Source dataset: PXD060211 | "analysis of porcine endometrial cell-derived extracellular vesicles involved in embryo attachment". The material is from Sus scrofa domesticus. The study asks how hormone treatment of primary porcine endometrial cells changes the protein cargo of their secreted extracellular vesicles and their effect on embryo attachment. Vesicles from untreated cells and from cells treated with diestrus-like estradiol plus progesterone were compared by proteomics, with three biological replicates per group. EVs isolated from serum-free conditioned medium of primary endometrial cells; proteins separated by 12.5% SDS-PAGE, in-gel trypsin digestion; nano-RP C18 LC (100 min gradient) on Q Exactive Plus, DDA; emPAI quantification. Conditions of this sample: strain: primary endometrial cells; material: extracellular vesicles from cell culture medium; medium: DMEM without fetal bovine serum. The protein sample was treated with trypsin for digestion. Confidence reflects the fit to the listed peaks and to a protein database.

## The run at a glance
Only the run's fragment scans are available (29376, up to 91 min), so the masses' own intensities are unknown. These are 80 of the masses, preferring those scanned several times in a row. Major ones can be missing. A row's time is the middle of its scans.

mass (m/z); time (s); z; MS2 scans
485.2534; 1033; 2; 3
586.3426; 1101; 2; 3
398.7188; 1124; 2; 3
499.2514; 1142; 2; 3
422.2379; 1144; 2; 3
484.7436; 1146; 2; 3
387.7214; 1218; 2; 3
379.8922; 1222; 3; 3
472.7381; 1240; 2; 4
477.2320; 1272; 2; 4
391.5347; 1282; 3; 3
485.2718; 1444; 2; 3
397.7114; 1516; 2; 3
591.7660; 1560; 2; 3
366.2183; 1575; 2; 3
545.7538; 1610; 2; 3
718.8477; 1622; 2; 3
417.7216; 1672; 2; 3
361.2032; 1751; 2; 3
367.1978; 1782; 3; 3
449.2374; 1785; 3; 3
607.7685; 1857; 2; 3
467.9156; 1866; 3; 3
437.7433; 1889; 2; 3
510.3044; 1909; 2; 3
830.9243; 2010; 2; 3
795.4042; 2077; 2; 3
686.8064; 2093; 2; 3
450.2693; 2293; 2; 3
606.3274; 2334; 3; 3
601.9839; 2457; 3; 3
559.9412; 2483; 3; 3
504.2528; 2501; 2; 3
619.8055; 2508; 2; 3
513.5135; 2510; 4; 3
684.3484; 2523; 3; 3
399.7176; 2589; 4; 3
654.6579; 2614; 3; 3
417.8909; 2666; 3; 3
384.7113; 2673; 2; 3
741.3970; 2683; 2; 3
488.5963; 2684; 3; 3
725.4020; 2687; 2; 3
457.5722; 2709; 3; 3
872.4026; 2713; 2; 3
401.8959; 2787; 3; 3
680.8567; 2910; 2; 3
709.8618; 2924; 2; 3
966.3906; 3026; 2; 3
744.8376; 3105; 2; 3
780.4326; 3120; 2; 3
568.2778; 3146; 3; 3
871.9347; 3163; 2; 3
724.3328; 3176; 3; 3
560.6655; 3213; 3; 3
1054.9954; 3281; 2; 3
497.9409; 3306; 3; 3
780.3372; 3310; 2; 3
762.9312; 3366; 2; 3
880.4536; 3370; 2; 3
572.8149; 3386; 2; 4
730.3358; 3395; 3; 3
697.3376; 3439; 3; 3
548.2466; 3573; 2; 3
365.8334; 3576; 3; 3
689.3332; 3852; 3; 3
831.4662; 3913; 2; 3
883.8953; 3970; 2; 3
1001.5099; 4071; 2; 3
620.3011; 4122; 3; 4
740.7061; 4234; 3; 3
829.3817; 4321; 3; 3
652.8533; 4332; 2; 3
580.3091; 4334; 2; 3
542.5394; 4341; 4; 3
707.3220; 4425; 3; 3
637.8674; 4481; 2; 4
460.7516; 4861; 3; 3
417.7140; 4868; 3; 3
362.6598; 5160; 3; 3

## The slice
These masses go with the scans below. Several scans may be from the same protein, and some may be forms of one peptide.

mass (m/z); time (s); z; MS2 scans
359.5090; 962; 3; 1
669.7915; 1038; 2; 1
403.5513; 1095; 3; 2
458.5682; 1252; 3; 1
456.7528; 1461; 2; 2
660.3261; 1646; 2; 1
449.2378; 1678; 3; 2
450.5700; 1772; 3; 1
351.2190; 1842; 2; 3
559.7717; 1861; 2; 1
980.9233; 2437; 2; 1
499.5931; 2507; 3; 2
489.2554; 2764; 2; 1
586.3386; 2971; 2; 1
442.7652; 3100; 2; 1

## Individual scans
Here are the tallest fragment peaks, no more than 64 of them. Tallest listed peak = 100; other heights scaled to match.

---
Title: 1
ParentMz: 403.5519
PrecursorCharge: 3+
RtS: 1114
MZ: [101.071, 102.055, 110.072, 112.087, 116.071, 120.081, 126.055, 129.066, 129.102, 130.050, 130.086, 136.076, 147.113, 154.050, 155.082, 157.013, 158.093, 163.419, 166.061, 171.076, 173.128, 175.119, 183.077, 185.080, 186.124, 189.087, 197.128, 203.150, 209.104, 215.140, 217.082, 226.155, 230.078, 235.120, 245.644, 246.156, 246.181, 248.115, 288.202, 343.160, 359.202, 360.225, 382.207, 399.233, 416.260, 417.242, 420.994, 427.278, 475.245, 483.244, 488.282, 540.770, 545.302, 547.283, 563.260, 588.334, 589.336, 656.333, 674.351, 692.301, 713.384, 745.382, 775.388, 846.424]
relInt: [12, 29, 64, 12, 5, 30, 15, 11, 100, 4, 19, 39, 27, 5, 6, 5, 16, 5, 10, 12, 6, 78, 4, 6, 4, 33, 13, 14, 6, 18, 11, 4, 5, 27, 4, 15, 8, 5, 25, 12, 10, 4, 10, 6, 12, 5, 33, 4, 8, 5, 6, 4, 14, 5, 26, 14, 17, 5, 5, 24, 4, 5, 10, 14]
Ion assignments: y1 (175.119) | y2 (288.202) | y3 (416.260) | y4 (545.302) | y5 (674.351) | y6 (775.388) | y7 (846.424) | y9++ (540.770) | b2 (226.155) | y1-NH3 (158.093) | y3-NH3 (399.233) | y5-H2O (656.333) | y8-H2O++ (483.244) | imm(Q) (101.071) | imm(E) (102.055) | imm(H) (110.072) | imm(R-NH3) (112.087)
ID: KPHATEEQLR
ID confidence: 99%
Other contenders: nothing close
From: Albumin (ALB, P08835)

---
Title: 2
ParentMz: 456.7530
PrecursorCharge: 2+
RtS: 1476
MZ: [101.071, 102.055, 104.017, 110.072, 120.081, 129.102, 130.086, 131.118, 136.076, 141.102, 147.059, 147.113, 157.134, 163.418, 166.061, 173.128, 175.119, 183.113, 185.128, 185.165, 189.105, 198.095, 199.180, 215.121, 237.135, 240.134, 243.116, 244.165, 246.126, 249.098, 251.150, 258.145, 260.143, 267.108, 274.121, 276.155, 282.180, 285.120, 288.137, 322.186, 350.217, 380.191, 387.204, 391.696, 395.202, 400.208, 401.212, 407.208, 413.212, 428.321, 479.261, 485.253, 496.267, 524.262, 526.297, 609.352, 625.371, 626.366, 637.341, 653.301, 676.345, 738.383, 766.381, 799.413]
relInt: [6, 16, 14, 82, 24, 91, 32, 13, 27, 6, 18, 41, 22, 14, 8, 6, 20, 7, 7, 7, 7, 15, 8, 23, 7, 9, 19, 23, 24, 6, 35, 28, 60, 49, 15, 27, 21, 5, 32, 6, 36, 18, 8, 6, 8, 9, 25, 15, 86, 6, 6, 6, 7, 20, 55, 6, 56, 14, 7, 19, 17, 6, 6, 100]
Ion assignments: y1 (147.113) | y2 (276.155) | y3 (413.212) | y4 (526.297) | y5 (625.371) | y6 (799.413) | y6++ (400.208) | b2 (288.137) | b3 (387.204) | b5 (637.341) | b6 (766.381) | y1-H2O (129.102) | y1-NH3 (130.086) | y2-H2O (258.145) | y3-H2O (395.202) | y6-NH3++ (391.696) | a2 (260.143) | a5 (609.352) | internal C[+71.0371]V-CO (246.126) | internal HE-H2O (249.098) | internal LH (251.150) | internal HE (267.108) | internal C[+71.0371]V (274.121) | internal VLH (350.217) | internal LHE (380.191) | internal VLHE (479.261) | internal C[+71.0371]VLH (524.262) | imm(E) (102.055) | imm(H) (110.072)
ID: LC[+71.0371]VLHEK
ID confidence: 90%
Other contenders: nothing close
From: Albumin (ALB, P08835)

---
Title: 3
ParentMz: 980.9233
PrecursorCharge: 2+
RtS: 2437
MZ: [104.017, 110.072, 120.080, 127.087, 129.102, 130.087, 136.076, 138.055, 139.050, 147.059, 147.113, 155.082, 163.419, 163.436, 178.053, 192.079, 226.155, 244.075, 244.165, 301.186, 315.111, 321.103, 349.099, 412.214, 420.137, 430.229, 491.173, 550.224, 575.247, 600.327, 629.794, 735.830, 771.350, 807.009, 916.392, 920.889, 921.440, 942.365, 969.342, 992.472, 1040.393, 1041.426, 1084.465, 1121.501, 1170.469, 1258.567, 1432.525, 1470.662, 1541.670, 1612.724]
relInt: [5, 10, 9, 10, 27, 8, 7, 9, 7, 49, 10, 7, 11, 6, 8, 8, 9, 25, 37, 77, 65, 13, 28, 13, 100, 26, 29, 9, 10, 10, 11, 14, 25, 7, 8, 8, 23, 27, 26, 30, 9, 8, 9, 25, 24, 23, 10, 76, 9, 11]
Ion assignments: y1 (147.113) | y2 (244.165) | y3 (301.186) | y4 (430.229) | y6 (600.327) | y8 (921.440) | y9 (992.472) | y10 (1121.501) | y11 (1258.567) | y11++ (629.794) | y13 (1470.662) | y13++ (735.830) | y14 (1541.670) | y14++ (771.350) | y15 (1612.724) | b2 (349.099) | b3 (420.137) | b4 (491.173) | b8 (969.342) | b9 (1040.393) | b12 (1432.525) | y1-H2O (129.102) | y1-NH3 (130.087) | y2-H2O (226.155) | y4-H2O (412.214) | a1 (147.059) | a2 (321.103) | internal GP-CO (127.087) | internal GP (155.082) | internal PDHEA (550.224) | imm(H) (110.072) | imm(F) (120.080)
ID: C[+71.0371]C[+71.0371]AAPDHEAC[+71.0371]FAVEGPK
ID confidence: 90%
Other contenders: nothing close
From: Albumin (ALB, P08835)

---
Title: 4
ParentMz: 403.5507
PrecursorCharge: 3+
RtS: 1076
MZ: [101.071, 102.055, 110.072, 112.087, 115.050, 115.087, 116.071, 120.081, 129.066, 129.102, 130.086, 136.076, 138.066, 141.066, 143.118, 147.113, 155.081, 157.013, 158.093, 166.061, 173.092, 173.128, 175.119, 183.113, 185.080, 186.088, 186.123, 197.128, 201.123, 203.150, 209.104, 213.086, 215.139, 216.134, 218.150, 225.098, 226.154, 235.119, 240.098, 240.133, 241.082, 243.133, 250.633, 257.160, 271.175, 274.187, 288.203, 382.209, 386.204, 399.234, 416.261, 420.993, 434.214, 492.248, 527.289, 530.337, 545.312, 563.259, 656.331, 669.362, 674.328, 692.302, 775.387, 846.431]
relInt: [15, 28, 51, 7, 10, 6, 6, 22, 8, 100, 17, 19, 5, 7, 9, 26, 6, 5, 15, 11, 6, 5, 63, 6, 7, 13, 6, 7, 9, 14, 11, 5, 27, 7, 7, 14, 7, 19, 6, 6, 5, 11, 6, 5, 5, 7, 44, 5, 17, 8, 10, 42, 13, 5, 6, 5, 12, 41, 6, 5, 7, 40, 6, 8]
The same precursor as scan 1. Recurring here: scan 1's b2, y1, y2, y3, y6 and y7.
Ion assignments: y1 (175.119) | y2 (288.203) | y3 (416.261) | y6 (775.387) | y7 (846.431) | y8++ (492.248) | b2 (226.154) | y1-NH3 (158.093) | y2-NH3 (271.175) | y3-NH3 (399.234) | y4-H2O (527.289) | y5-H2O (656.331) | imm(Q) (101.071) | imm(E) (102.055) | imm(H) (110.072) | imm(R-NH3) (112.087)
ID: KPHATEEQLR
ID confidence: 99%
Other contenders: nothing close
From: Albumin (ALB, P08835)

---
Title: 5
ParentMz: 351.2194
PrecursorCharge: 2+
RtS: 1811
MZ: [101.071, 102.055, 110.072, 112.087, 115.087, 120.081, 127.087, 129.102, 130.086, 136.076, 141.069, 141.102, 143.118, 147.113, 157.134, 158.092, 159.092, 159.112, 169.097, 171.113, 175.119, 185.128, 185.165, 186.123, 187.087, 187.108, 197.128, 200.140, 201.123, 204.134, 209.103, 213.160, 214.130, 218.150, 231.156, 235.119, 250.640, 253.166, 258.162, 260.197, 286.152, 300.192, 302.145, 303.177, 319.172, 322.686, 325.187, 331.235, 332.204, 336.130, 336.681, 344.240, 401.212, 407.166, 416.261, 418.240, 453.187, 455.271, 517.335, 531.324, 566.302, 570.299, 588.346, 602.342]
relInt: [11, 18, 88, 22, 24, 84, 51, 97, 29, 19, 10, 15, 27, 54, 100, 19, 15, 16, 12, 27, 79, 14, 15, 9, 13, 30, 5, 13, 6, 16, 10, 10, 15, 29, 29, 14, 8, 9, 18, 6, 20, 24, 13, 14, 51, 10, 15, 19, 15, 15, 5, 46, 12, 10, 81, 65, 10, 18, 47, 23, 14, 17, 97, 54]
Ion assignments: y1 (175.119) | y3 (319.172) | y4 (418.240) | y5 (531.324) | y6 (588.346) | b2 (171.113) | y1-NH3 (158.092) | y3-NH3 (302.145) | y4-NH3 (401.212) | a2 (143.118) | imm(R-NH3) (112.087)
ID: LGLVGSR
ID confidence: 99%
Other contenders: nothing close
From: Albumin (ALB, P08835)

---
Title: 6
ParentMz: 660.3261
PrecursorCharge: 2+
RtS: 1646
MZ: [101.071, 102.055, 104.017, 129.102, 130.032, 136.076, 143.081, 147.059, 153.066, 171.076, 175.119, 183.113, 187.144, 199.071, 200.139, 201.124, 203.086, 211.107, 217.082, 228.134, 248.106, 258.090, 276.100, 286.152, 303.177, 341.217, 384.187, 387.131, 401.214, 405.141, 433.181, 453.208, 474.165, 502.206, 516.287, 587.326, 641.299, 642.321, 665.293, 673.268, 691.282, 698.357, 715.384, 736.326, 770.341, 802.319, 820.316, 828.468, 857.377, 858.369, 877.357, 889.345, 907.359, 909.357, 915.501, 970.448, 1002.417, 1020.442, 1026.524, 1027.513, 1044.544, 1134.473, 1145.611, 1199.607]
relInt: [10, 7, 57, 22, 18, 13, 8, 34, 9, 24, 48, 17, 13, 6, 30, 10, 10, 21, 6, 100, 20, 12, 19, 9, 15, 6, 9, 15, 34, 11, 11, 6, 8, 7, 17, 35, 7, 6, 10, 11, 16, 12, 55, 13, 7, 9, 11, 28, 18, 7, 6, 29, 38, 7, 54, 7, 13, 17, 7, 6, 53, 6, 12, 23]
Ion assignments: y1 (175.119) | y2 (303.177) | y4 (516.287) | y5 (587.326) | y6 (715.384) | y7 (828.468) | y8 (915.501) | y9 (1044.544) | b2 (276.100) | b3 (405.141) | y2-NH3 (286.152) | y6-NH3 (698.357) | y9-H2O (1026.524) | y9-NH3 (1027.513) | b2-H2O (258.090) | b3-H2O (387.131) | b4-H2O (474.165) | a1 (147.059) | a2 (248.106) | imm(Q) (101.071) | imm(E) (102.055)
ID: C[+71.0371]TESLQANVQR
ID confidence: 90%
Other contenders: nothing close
From: 60S ribosomal protein L13 (A0A8D0RLQ4)

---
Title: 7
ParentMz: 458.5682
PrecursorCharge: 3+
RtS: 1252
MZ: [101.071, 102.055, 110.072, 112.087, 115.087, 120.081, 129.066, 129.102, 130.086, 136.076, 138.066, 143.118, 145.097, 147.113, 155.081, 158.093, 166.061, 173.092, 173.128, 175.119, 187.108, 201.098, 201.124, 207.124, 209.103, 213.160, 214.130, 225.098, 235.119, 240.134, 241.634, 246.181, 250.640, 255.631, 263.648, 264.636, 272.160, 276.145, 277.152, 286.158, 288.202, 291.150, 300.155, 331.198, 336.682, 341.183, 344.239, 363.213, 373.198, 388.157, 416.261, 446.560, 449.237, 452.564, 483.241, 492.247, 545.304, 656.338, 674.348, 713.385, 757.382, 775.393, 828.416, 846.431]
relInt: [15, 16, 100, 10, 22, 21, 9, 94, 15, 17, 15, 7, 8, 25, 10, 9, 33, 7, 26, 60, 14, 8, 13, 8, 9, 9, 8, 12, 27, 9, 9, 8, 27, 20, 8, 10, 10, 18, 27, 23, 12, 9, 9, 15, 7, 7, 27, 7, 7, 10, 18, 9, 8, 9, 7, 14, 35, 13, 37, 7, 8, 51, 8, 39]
Relative to scan 1, the neutral mass is about 165.05 Da heavier. The peaks in common include that scan's y1, y2, y3, y4, y5, y6 and y7.
Ion assignments: y1 (175.119) | y2 (288.202) | y3 (416.261) | y4 (545.304) | y5 (674.348) | y6 (775.393) | y7 (846.431) | y8++ (492.247) | b1 (166.061) | b4++ (264.636) | b5++ (300.155) | y1-NH3 (158.093) | y5-H2O (656.338) | y6-H2O (757.382) | y7-H2O (828.416) | y8-H2O++ (483.241) | b2-H2O (276.145) | b3-H2O (373.198) | b4-H2O++ (255.631) | b5-H2O++ (291.150) | a1 (138.066) | a3 (363.213) | precursor-H2O+++ (452.564) | internal AT-CO (145.097) | internal AT-H2O (155.081) | internal AT (173.092) | internal PH-CO (207.124) | internal HA (209.103) | internal PH (235.119) | imm(Q) (101.071) | imm(E) (102.055) | imm(H) (110.072) | imm(R-NH3) (112.087)
ID: [+27.9949]-HKPHATEEQLR
ID confidence: 85%
Other contenders: nothing close
From: Albumin (ALB, P08835)

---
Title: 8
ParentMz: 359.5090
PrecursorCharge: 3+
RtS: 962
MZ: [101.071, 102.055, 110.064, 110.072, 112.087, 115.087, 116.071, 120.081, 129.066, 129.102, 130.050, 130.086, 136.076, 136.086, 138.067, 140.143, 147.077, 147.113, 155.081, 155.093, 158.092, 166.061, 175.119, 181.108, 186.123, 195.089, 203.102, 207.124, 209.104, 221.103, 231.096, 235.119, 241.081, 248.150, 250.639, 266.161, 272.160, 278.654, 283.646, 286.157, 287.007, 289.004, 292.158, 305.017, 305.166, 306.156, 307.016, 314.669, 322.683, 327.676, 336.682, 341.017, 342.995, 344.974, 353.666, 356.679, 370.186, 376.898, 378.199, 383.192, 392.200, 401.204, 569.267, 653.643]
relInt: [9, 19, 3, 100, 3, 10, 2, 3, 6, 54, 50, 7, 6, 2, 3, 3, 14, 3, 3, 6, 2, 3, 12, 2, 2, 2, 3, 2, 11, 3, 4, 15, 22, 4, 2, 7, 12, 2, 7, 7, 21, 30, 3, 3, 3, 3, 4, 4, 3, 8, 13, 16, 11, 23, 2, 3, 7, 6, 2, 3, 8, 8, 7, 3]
Ion assignments: y1 (147.077) | b2 (266.161) | b4++ (250.639) | b5++ (286.157) | b6++ (336.682) | b7++ (401.204) | y1-H2O (129.066) | y1-NH3 (130.050) | b2-H2O (248.150) | b6-H2O++ (327.676) | b7-H2O++ (392.200) | internal PHA (306.156) | imm(Q) (101.071) | imm(E) (102.055) | imm(H) (110.072)
ID: HKPHATEEQ
ID confidence: 99%
Other contenders: nothing close
From: Albumin (ALB, P08835)

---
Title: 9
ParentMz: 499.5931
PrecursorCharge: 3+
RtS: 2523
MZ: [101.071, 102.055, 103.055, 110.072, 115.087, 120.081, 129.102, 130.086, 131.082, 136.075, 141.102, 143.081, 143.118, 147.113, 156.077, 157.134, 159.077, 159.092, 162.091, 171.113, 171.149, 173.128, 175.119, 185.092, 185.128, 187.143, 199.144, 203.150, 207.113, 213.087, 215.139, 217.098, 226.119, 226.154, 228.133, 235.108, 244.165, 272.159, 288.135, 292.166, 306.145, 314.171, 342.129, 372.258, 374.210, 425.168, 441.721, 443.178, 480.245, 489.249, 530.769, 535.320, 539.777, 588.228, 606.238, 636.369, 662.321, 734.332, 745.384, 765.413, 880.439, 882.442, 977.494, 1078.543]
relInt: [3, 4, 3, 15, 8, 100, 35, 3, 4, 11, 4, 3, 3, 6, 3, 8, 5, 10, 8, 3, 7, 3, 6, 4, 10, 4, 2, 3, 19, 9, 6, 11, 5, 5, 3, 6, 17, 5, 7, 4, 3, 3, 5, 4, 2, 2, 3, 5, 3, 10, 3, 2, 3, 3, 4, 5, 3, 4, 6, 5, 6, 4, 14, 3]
Ion assignments: y1 (147.113) | y2 (244.165) | y3 (372.258) | y4 (535.320) | y5 (636.369) | y6 (765.413) | y7 (880.439) | y8 (977.494) | y8++ (489.249) | y9 (1078.543) | y9++ (539.777) | b2 (235.108) | b3 (306.145) | y1-H2O (129.102) | y1-NH3 (130.086) | y2-H2O (226.154) | y6-H2O++ (374.210) | y8-H2O++ (480.245) | y9-H2O++ (530.769) | b2-H2O (217.098) | b3-H2O (288.135) | a2 (207.113) | internal SA-CO (131.082) | internal AL-CO (157.134) | internal SA (159.077) | internal PD-CO (185.092) | internal AL (185.128) | internal LT-CO (187.143) | internal PD (213.087) | internal LT (215.139) | internal SAL (272.159) | internal YK (292.166) | internal PDE (342.129) | internal TPDE (443.178) | internal PDETY (606.238) | internal PDETYK (734.332) | imm(E) (102.055) | imm(F) (120.081) | imm(Y) (136.075)
ID: FSALTPDETYKPK
ID confidence: 99%
Other contenders: nothing close
From: Albumin (ALB, P08835)

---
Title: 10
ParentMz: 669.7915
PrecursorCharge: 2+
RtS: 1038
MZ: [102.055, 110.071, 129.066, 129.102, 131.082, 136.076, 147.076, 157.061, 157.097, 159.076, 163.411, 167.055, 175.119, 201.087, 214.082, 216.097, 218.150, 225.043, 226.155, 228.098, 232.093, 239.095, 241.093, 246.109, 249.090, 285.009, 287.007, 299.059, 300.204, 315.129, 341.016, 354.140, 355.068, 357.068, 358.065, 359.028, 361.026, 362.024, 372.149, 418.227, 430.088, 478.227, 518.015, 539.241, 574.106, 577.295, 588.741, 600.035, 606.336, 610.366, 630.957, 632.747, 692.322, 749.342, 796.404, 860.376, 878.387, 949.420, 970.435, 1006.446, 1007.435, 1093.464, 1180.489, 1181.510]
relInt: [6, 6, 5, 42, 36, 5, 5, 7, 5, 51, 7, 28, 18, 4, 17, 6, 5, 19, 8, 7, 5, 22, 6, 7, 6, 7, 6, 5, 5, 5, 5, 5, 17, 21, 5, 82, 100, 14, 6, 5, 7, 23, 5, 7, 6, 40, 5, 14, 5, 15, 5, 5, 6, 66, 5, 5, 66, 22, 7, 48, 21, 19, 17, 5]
Ion assignments: y1 (175.119) | y4 (478.227) | y5 (577.295) | y6 (692.322) | y7 (749.342) | y8 (878.387) | y9 (949.420) | y10 (1006.446) | b2 (159.076) | b3 (246.109) | y8-H2O (860.376) | b3-H2O (228.098) | b4-H2O (315.129) | b5-H2O (372.149) | a2 (131.082) | internal GA (129.066) | internal AE (201.087) | internal SSG-H2O (214.082) | internal SGA (216.097) | internal SSG (232.093) | imm(E) (102.055)
ID: SASSGAEGDVSSER
ID confidence: 99%
Other contenders: nothing close
From: D-aminoacyl-tRNA deacylase (DTD1, F1SBH1)

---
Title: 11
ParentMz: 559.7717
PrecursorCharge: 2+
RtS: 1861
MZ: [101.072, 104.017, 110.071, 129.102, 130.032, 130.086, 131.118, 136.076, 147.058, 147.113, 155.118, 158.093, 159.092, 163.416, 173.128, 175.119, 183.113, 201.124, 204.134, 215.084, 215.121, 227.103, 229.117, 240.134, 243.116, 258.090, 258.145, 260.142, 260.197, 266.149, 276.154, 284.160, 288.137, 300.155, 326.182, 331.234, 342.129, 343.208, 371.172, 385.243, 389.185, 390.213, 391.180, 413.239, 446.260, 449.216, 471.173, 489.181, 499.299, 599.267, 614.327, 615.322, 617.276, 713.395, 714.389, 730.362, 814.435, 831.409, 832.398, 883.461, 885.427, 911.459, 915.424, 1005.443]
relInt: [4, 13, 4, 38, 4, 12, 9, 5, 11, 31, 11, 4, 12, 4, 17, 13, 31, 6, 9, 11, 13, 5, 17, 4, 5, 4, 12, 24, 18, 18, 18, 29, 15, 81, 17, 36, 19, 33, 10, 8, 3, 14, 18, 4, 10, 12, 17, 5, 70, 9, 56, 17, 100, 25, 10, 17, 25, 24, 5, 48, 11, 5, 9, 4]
Ion assignments: y1 (147.113) | y2 (276.154) | y3 (391.180) | y5 (617.276) | y6 (730.362) | y7 (831.409) | y8 (1005.443) | b2 (288.137) | b3 (389.185) | y1-H2O (129.102) | y1-NH3 (130.086) | y2-H2O (258.145) | y5-H2O (599.267) | b3-H2O (371.172) | a2 (260.142) | internal PED (342.129) | internal PEDE (471.173)
ID: LC[+71.0371]TLPEDEK
ID confidence: 90%
Other contenders: nothing close
From: Albumin (ALB, P08835)

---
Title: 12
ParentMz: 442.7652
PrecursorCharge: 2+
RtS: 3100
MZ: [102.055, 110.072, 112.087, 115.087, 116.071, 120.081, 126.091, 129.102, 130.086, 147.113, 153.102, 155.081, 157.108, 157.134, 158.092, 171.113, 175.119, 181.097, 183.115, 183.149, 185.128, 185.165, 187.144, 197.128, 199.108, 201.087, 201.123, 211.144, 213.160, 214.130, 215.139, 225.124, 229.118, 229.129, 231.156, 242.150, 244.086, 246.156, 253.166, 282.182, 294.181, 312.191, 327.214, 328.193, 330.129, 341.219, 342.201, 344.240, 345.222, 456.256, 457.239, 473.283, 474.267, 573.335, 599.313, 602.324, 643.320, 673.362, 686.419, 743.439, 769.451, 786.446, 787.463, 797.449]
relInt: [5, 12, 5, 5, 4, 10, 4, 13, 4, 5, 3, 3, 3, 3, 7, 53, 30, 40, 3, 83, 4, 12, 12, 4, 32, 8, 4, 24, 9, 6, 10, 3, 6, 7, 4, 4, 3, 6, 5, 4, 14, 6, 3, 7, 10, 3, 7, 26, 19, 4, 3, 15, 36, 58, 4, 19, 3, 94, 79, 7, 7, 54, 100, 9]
Ion assignments: y1 (175.119) | y2 (246.156) | y3 (345.222) | y4 (474.267) | y5 (573.335) | y6 (686.419) | y7 (787.463) | b2 (199.108) | b3 (312.191) | y1-H2O (157.108) | y1-NH3 (158.092) | y2-NH3 (229.129) | y3-H2O (327.214) | y4-H2O (456.256) | y4-NH3 (457.239) | y7-H2O (769.451) | b2-H2O (181.097) | b3-H2O (294.181) | a2 (171.113) | internal LV-CO (185.165) | internal TL-CO (187.144) | internal TL-H2O (197.128) | internal VE-CO (201.123) | internal LV (213.160) | internal TL (215.139) | internal VE (229.118) | internal LVE (342.201) | imm(E) (102.055) | imm(R-NH3) (112.087)
ID: PTLVEVAR
ID confidence: 99%
Other contenders: nothing close
From: Albumin (ALB, P08835)

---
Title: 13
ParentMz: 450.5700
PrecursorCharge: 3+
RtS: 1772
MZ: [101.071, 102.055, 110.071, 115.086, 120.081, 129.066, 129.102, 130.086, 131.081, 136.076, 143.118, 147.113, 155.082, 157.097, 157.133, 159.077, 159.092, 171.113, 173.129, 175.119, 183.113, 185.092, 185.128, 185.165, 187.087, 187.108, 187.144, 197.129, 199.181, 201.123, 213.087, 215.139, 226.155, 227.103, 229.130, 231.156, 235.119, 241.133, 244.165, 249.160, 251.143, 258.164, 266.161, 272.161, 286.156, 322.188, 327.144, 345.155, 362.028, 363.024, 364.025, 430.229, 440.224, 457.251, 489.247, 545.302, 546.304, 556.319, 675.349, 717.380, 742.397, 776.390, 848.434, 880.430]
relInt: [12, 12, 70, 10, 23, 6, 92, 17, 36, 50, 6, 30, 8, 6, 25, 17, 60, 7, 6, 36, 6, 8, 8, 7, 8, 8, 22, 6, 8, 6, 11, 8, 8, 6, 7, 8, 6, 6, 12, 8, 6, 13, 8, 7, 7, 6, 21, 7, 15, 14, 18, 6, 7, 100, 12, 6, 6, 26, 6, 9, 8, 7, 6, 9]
Compared with scan 9, this peptide measures about 147.07 Da lighter. Shared peaks include scan 9's y1, y2, y7 and y8++. Shifted by that mass: scan 9's b3 to 159.077 (b2 here).
Ion assignments: y1 (147.113) | y2 (244.165) | y7 (880.430) | y8++ (489.247) | b2 (159.077) | b3 (272.161) | y1-H2O (129.102) | y1-NH3 (130.086) | y2-H2O (226.155) | a2 (131.081) | precursor++ (675.349) | imm(E) (102.055) | imm(Y) (136.076)
ID: SALTPDETYKPK
ID confidence: 90%
Other contenders: nothing close
From: Albumin (ALB, P08835)

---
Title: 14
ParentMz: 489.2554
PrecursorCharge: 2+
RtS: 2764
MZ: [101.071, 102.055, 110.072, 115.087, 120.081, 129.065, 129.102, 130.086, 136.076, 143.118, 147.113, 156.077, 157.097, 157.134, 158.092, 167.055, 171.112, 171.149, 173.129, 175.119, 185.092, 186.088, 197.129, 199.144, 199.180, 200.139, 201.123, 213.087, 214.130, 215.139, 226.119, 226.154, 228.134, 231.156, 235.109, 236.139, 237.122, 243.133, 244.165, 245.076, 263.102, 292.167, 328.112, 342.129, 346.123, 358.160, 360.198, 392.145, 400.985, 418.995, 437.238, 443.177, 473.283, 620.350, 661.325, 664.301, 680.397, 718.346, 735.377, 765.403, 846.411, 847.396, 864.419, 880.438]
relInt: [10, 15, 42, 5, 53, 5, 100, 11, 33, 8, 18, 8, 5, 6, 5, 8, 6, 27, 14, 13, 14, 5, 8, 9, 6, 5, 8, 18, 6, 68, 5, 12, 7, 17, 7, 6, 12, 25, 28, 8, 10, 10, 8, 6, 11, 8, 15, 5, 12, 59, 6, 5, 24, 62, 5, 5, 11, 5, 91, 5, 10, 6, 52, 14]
Against scan 13, the neutral mass is about 372.19 Da lighter. The peaks in common include that scan's y1, y2 and y7.
Ion assignments: y1 (147.113) | y2 (244.165) | y7 (880.438) | b2 (213.087) | b3 (342.129) | b4 (443.177) | y1-H2O (129.102) | y1-NH3 (130.086) | y2-H2O (226.154) | a2 (185.092) | imm(E) (102.055) | imm(Y) (136.076)
ID: PDETYKPK
ID confidence: 90%
Other contenders: nothing close
From: Albumin (ALB, P08835)

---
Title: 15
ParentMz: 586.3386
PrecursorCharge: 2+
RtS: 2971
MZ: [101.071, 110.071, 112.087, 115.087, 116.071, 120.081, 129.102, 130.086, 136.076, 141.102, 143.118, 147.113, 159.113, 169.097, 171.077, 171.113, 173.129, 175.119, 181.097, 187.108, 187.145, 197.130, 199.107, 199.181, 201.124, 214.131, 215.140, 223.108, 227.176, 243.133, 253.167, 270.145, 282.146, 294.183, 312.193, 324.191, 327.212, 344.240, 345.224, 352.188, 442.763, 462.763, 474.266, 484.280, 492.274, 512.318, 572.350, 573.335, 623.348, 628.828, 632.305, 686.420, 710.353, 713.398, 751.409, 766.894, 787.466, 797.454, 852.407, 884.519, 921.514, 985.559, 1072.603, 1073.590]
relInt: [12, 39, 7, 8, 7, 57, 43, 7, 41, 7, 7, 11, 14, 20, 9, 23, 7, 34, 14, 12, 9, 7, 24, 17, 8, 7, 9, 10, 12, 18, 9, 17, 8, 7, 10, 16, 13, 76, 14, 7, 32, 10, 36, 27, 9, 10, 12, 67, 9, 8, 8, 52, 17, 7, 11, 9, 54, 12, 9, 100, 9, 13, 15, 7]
Relative to scan 12, this peptide measures about 287.15 Da heavier. Shared peaks include scan 12's y1, y3, y4, y5, y6 and y7.
Ion assignments: y1 (175.119) | y3 (345.224) | y4 (474.266) | y5 (573.335) | y6 (686.420) | y7 (787.466) | y8 (884.519) | y8++ (442.763) | y9 (985.559) | y10 (1072.603) | b2 (187.108) | y3-H2O (327.212) | y9-H2O++ (484.280) | b2-H2O (169.097) | b3-H2O (270.145) | a2 (159.113) | internal VA-CO (143.118) | internal VA (171.113) | internal TP-H2O (181.097) | internal TL-CO (187.145) | internal TL-H2O (197.130) | internal TP (199.107) | internal TL (215.140) | internal PTL-H2O (294.183) | internal PTL (312.193) | imm(R-NH3) (112.087)
ID: VSTPTLVEVAR
ID confidence: 99%
Other contenders: nothing close
From: Albumin (ALB, P08835)

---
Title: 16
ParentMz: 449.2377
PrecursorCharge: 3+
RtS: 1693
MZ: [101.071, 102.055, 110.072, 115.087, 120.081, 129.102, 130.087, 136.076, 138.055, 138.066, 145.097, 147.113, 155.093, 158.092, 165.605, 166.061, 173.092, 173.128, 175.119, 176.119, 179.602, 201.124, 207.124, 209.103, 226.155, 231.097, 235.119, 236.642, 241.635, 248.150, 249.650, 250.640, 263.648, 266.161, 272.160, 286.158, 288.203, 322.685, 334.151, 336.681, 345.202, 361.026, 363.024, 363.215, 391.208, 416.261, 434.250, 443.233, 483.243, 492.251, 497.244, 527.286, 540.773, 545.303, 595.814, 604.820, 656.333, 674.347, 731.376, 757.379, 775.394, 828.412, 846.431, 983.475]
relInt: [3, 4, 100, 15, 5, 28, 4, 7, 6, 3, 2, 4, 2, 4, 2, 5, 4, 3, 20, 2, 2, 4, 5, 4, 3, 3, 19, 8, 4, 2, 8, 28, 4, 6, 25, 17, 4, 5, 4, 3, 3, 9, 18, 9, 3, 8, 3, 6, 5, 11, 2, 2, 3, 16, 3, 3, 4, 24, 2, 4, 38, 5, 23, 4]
Against scan 7, the neutral mass is about 27.99 Da lighter. Shared peaks include scan 7's y1, y2, y3, y4, y5, y6, y7 and y8++. Shifted by that mass, divided by the ion's charge: that scan's b4++ to 250.640, b5++ to 286.158.
Ion assignments: y1 (175.119) | y2 (288.203) | y3 (416.261) | y4 (545.303) | y5 (674.347) | y6 (775.394) | y7 (846.431) | y8++ (492.251) | y9++ (540.773) | y10++ (604.820) | b2 (266.161) | b3 (363.215) | b4++ (250.640) | b5++ (286.158) | b6++ (336.681) | y1-NH3 (158.092) | y5-H2O (656.333) | y6-H2O (757.379) | y7-H2O (828.412) | y10-H2O++ (595.814) | b2-H2O (248.150) | b3-H2O (345.202) | b4-NH3 (483.243) | b4-H2O++ (241.635) | precursor-H2O+++ (443.233) | internal AT-CO (145.097) | internal AT (173.092) | internal PH-CO (207.124) | internal HA (209.103) | internal KP (226.155) | internal TE (231.097) | internal PH (235.119) | internal KPHA (434.250) | imm(Q) (101.071) | imm(E) (102.055) | imm(H) (110.072)
ID: HKPHATEEQLR
ID confidence: 99%
Other contenders: nothing close
From: Albumin (ALB, P08835)

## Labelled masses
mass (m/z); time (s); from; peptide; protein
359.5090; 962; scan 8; HKPHATEEQ; ALB
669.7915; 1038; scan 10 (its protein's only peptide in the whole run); SASSGAEGDVSSER; DTD1 (rests on one peptide)
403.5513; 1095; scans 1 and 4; KPHATEEQLR; ALB
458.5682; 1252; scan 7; [+27.9949]-HKPHATEEQLR; ALB
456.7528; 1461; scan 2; LC[+71.0371]VLHEK; ALB
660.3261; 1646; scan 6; C[+71.0371]TESLQANVQR; 60S ribosomal protein L13 (A0A8D0RLQ4)
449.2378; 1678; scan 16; HKPHATEEQLR; ALB
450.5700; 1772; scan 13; SALTPDETYKPK; ALB
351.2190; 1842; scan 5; LGLVGSR; ALB
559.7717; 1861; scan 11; LC[+71.0371]TLPEDEK; ALB
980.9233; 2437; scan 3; C[+71.0371]C[+71.0371]AAPDHEAC[+71.0371]FAVEGPK; ALB
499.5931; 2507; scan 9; FSALTPDETYKPK; ALB
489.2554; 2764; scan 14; PDETYKPK; ALB
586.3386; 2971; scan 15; VSTPTLVEVAR; ALB
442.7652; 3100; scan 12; PTLVEVAR; ALB

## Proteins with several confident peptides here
- Scans 1, 2, 3, 4, 5, 7, 8, 9, 11, 12, 13, 14, 15 and 16: 12 peptides of Albumin (ALB, P08835). These scans cover residues 441-451, 453-459, 483-489, 511-523, 536-544, 558-568 and 581-597 of its 607 residues.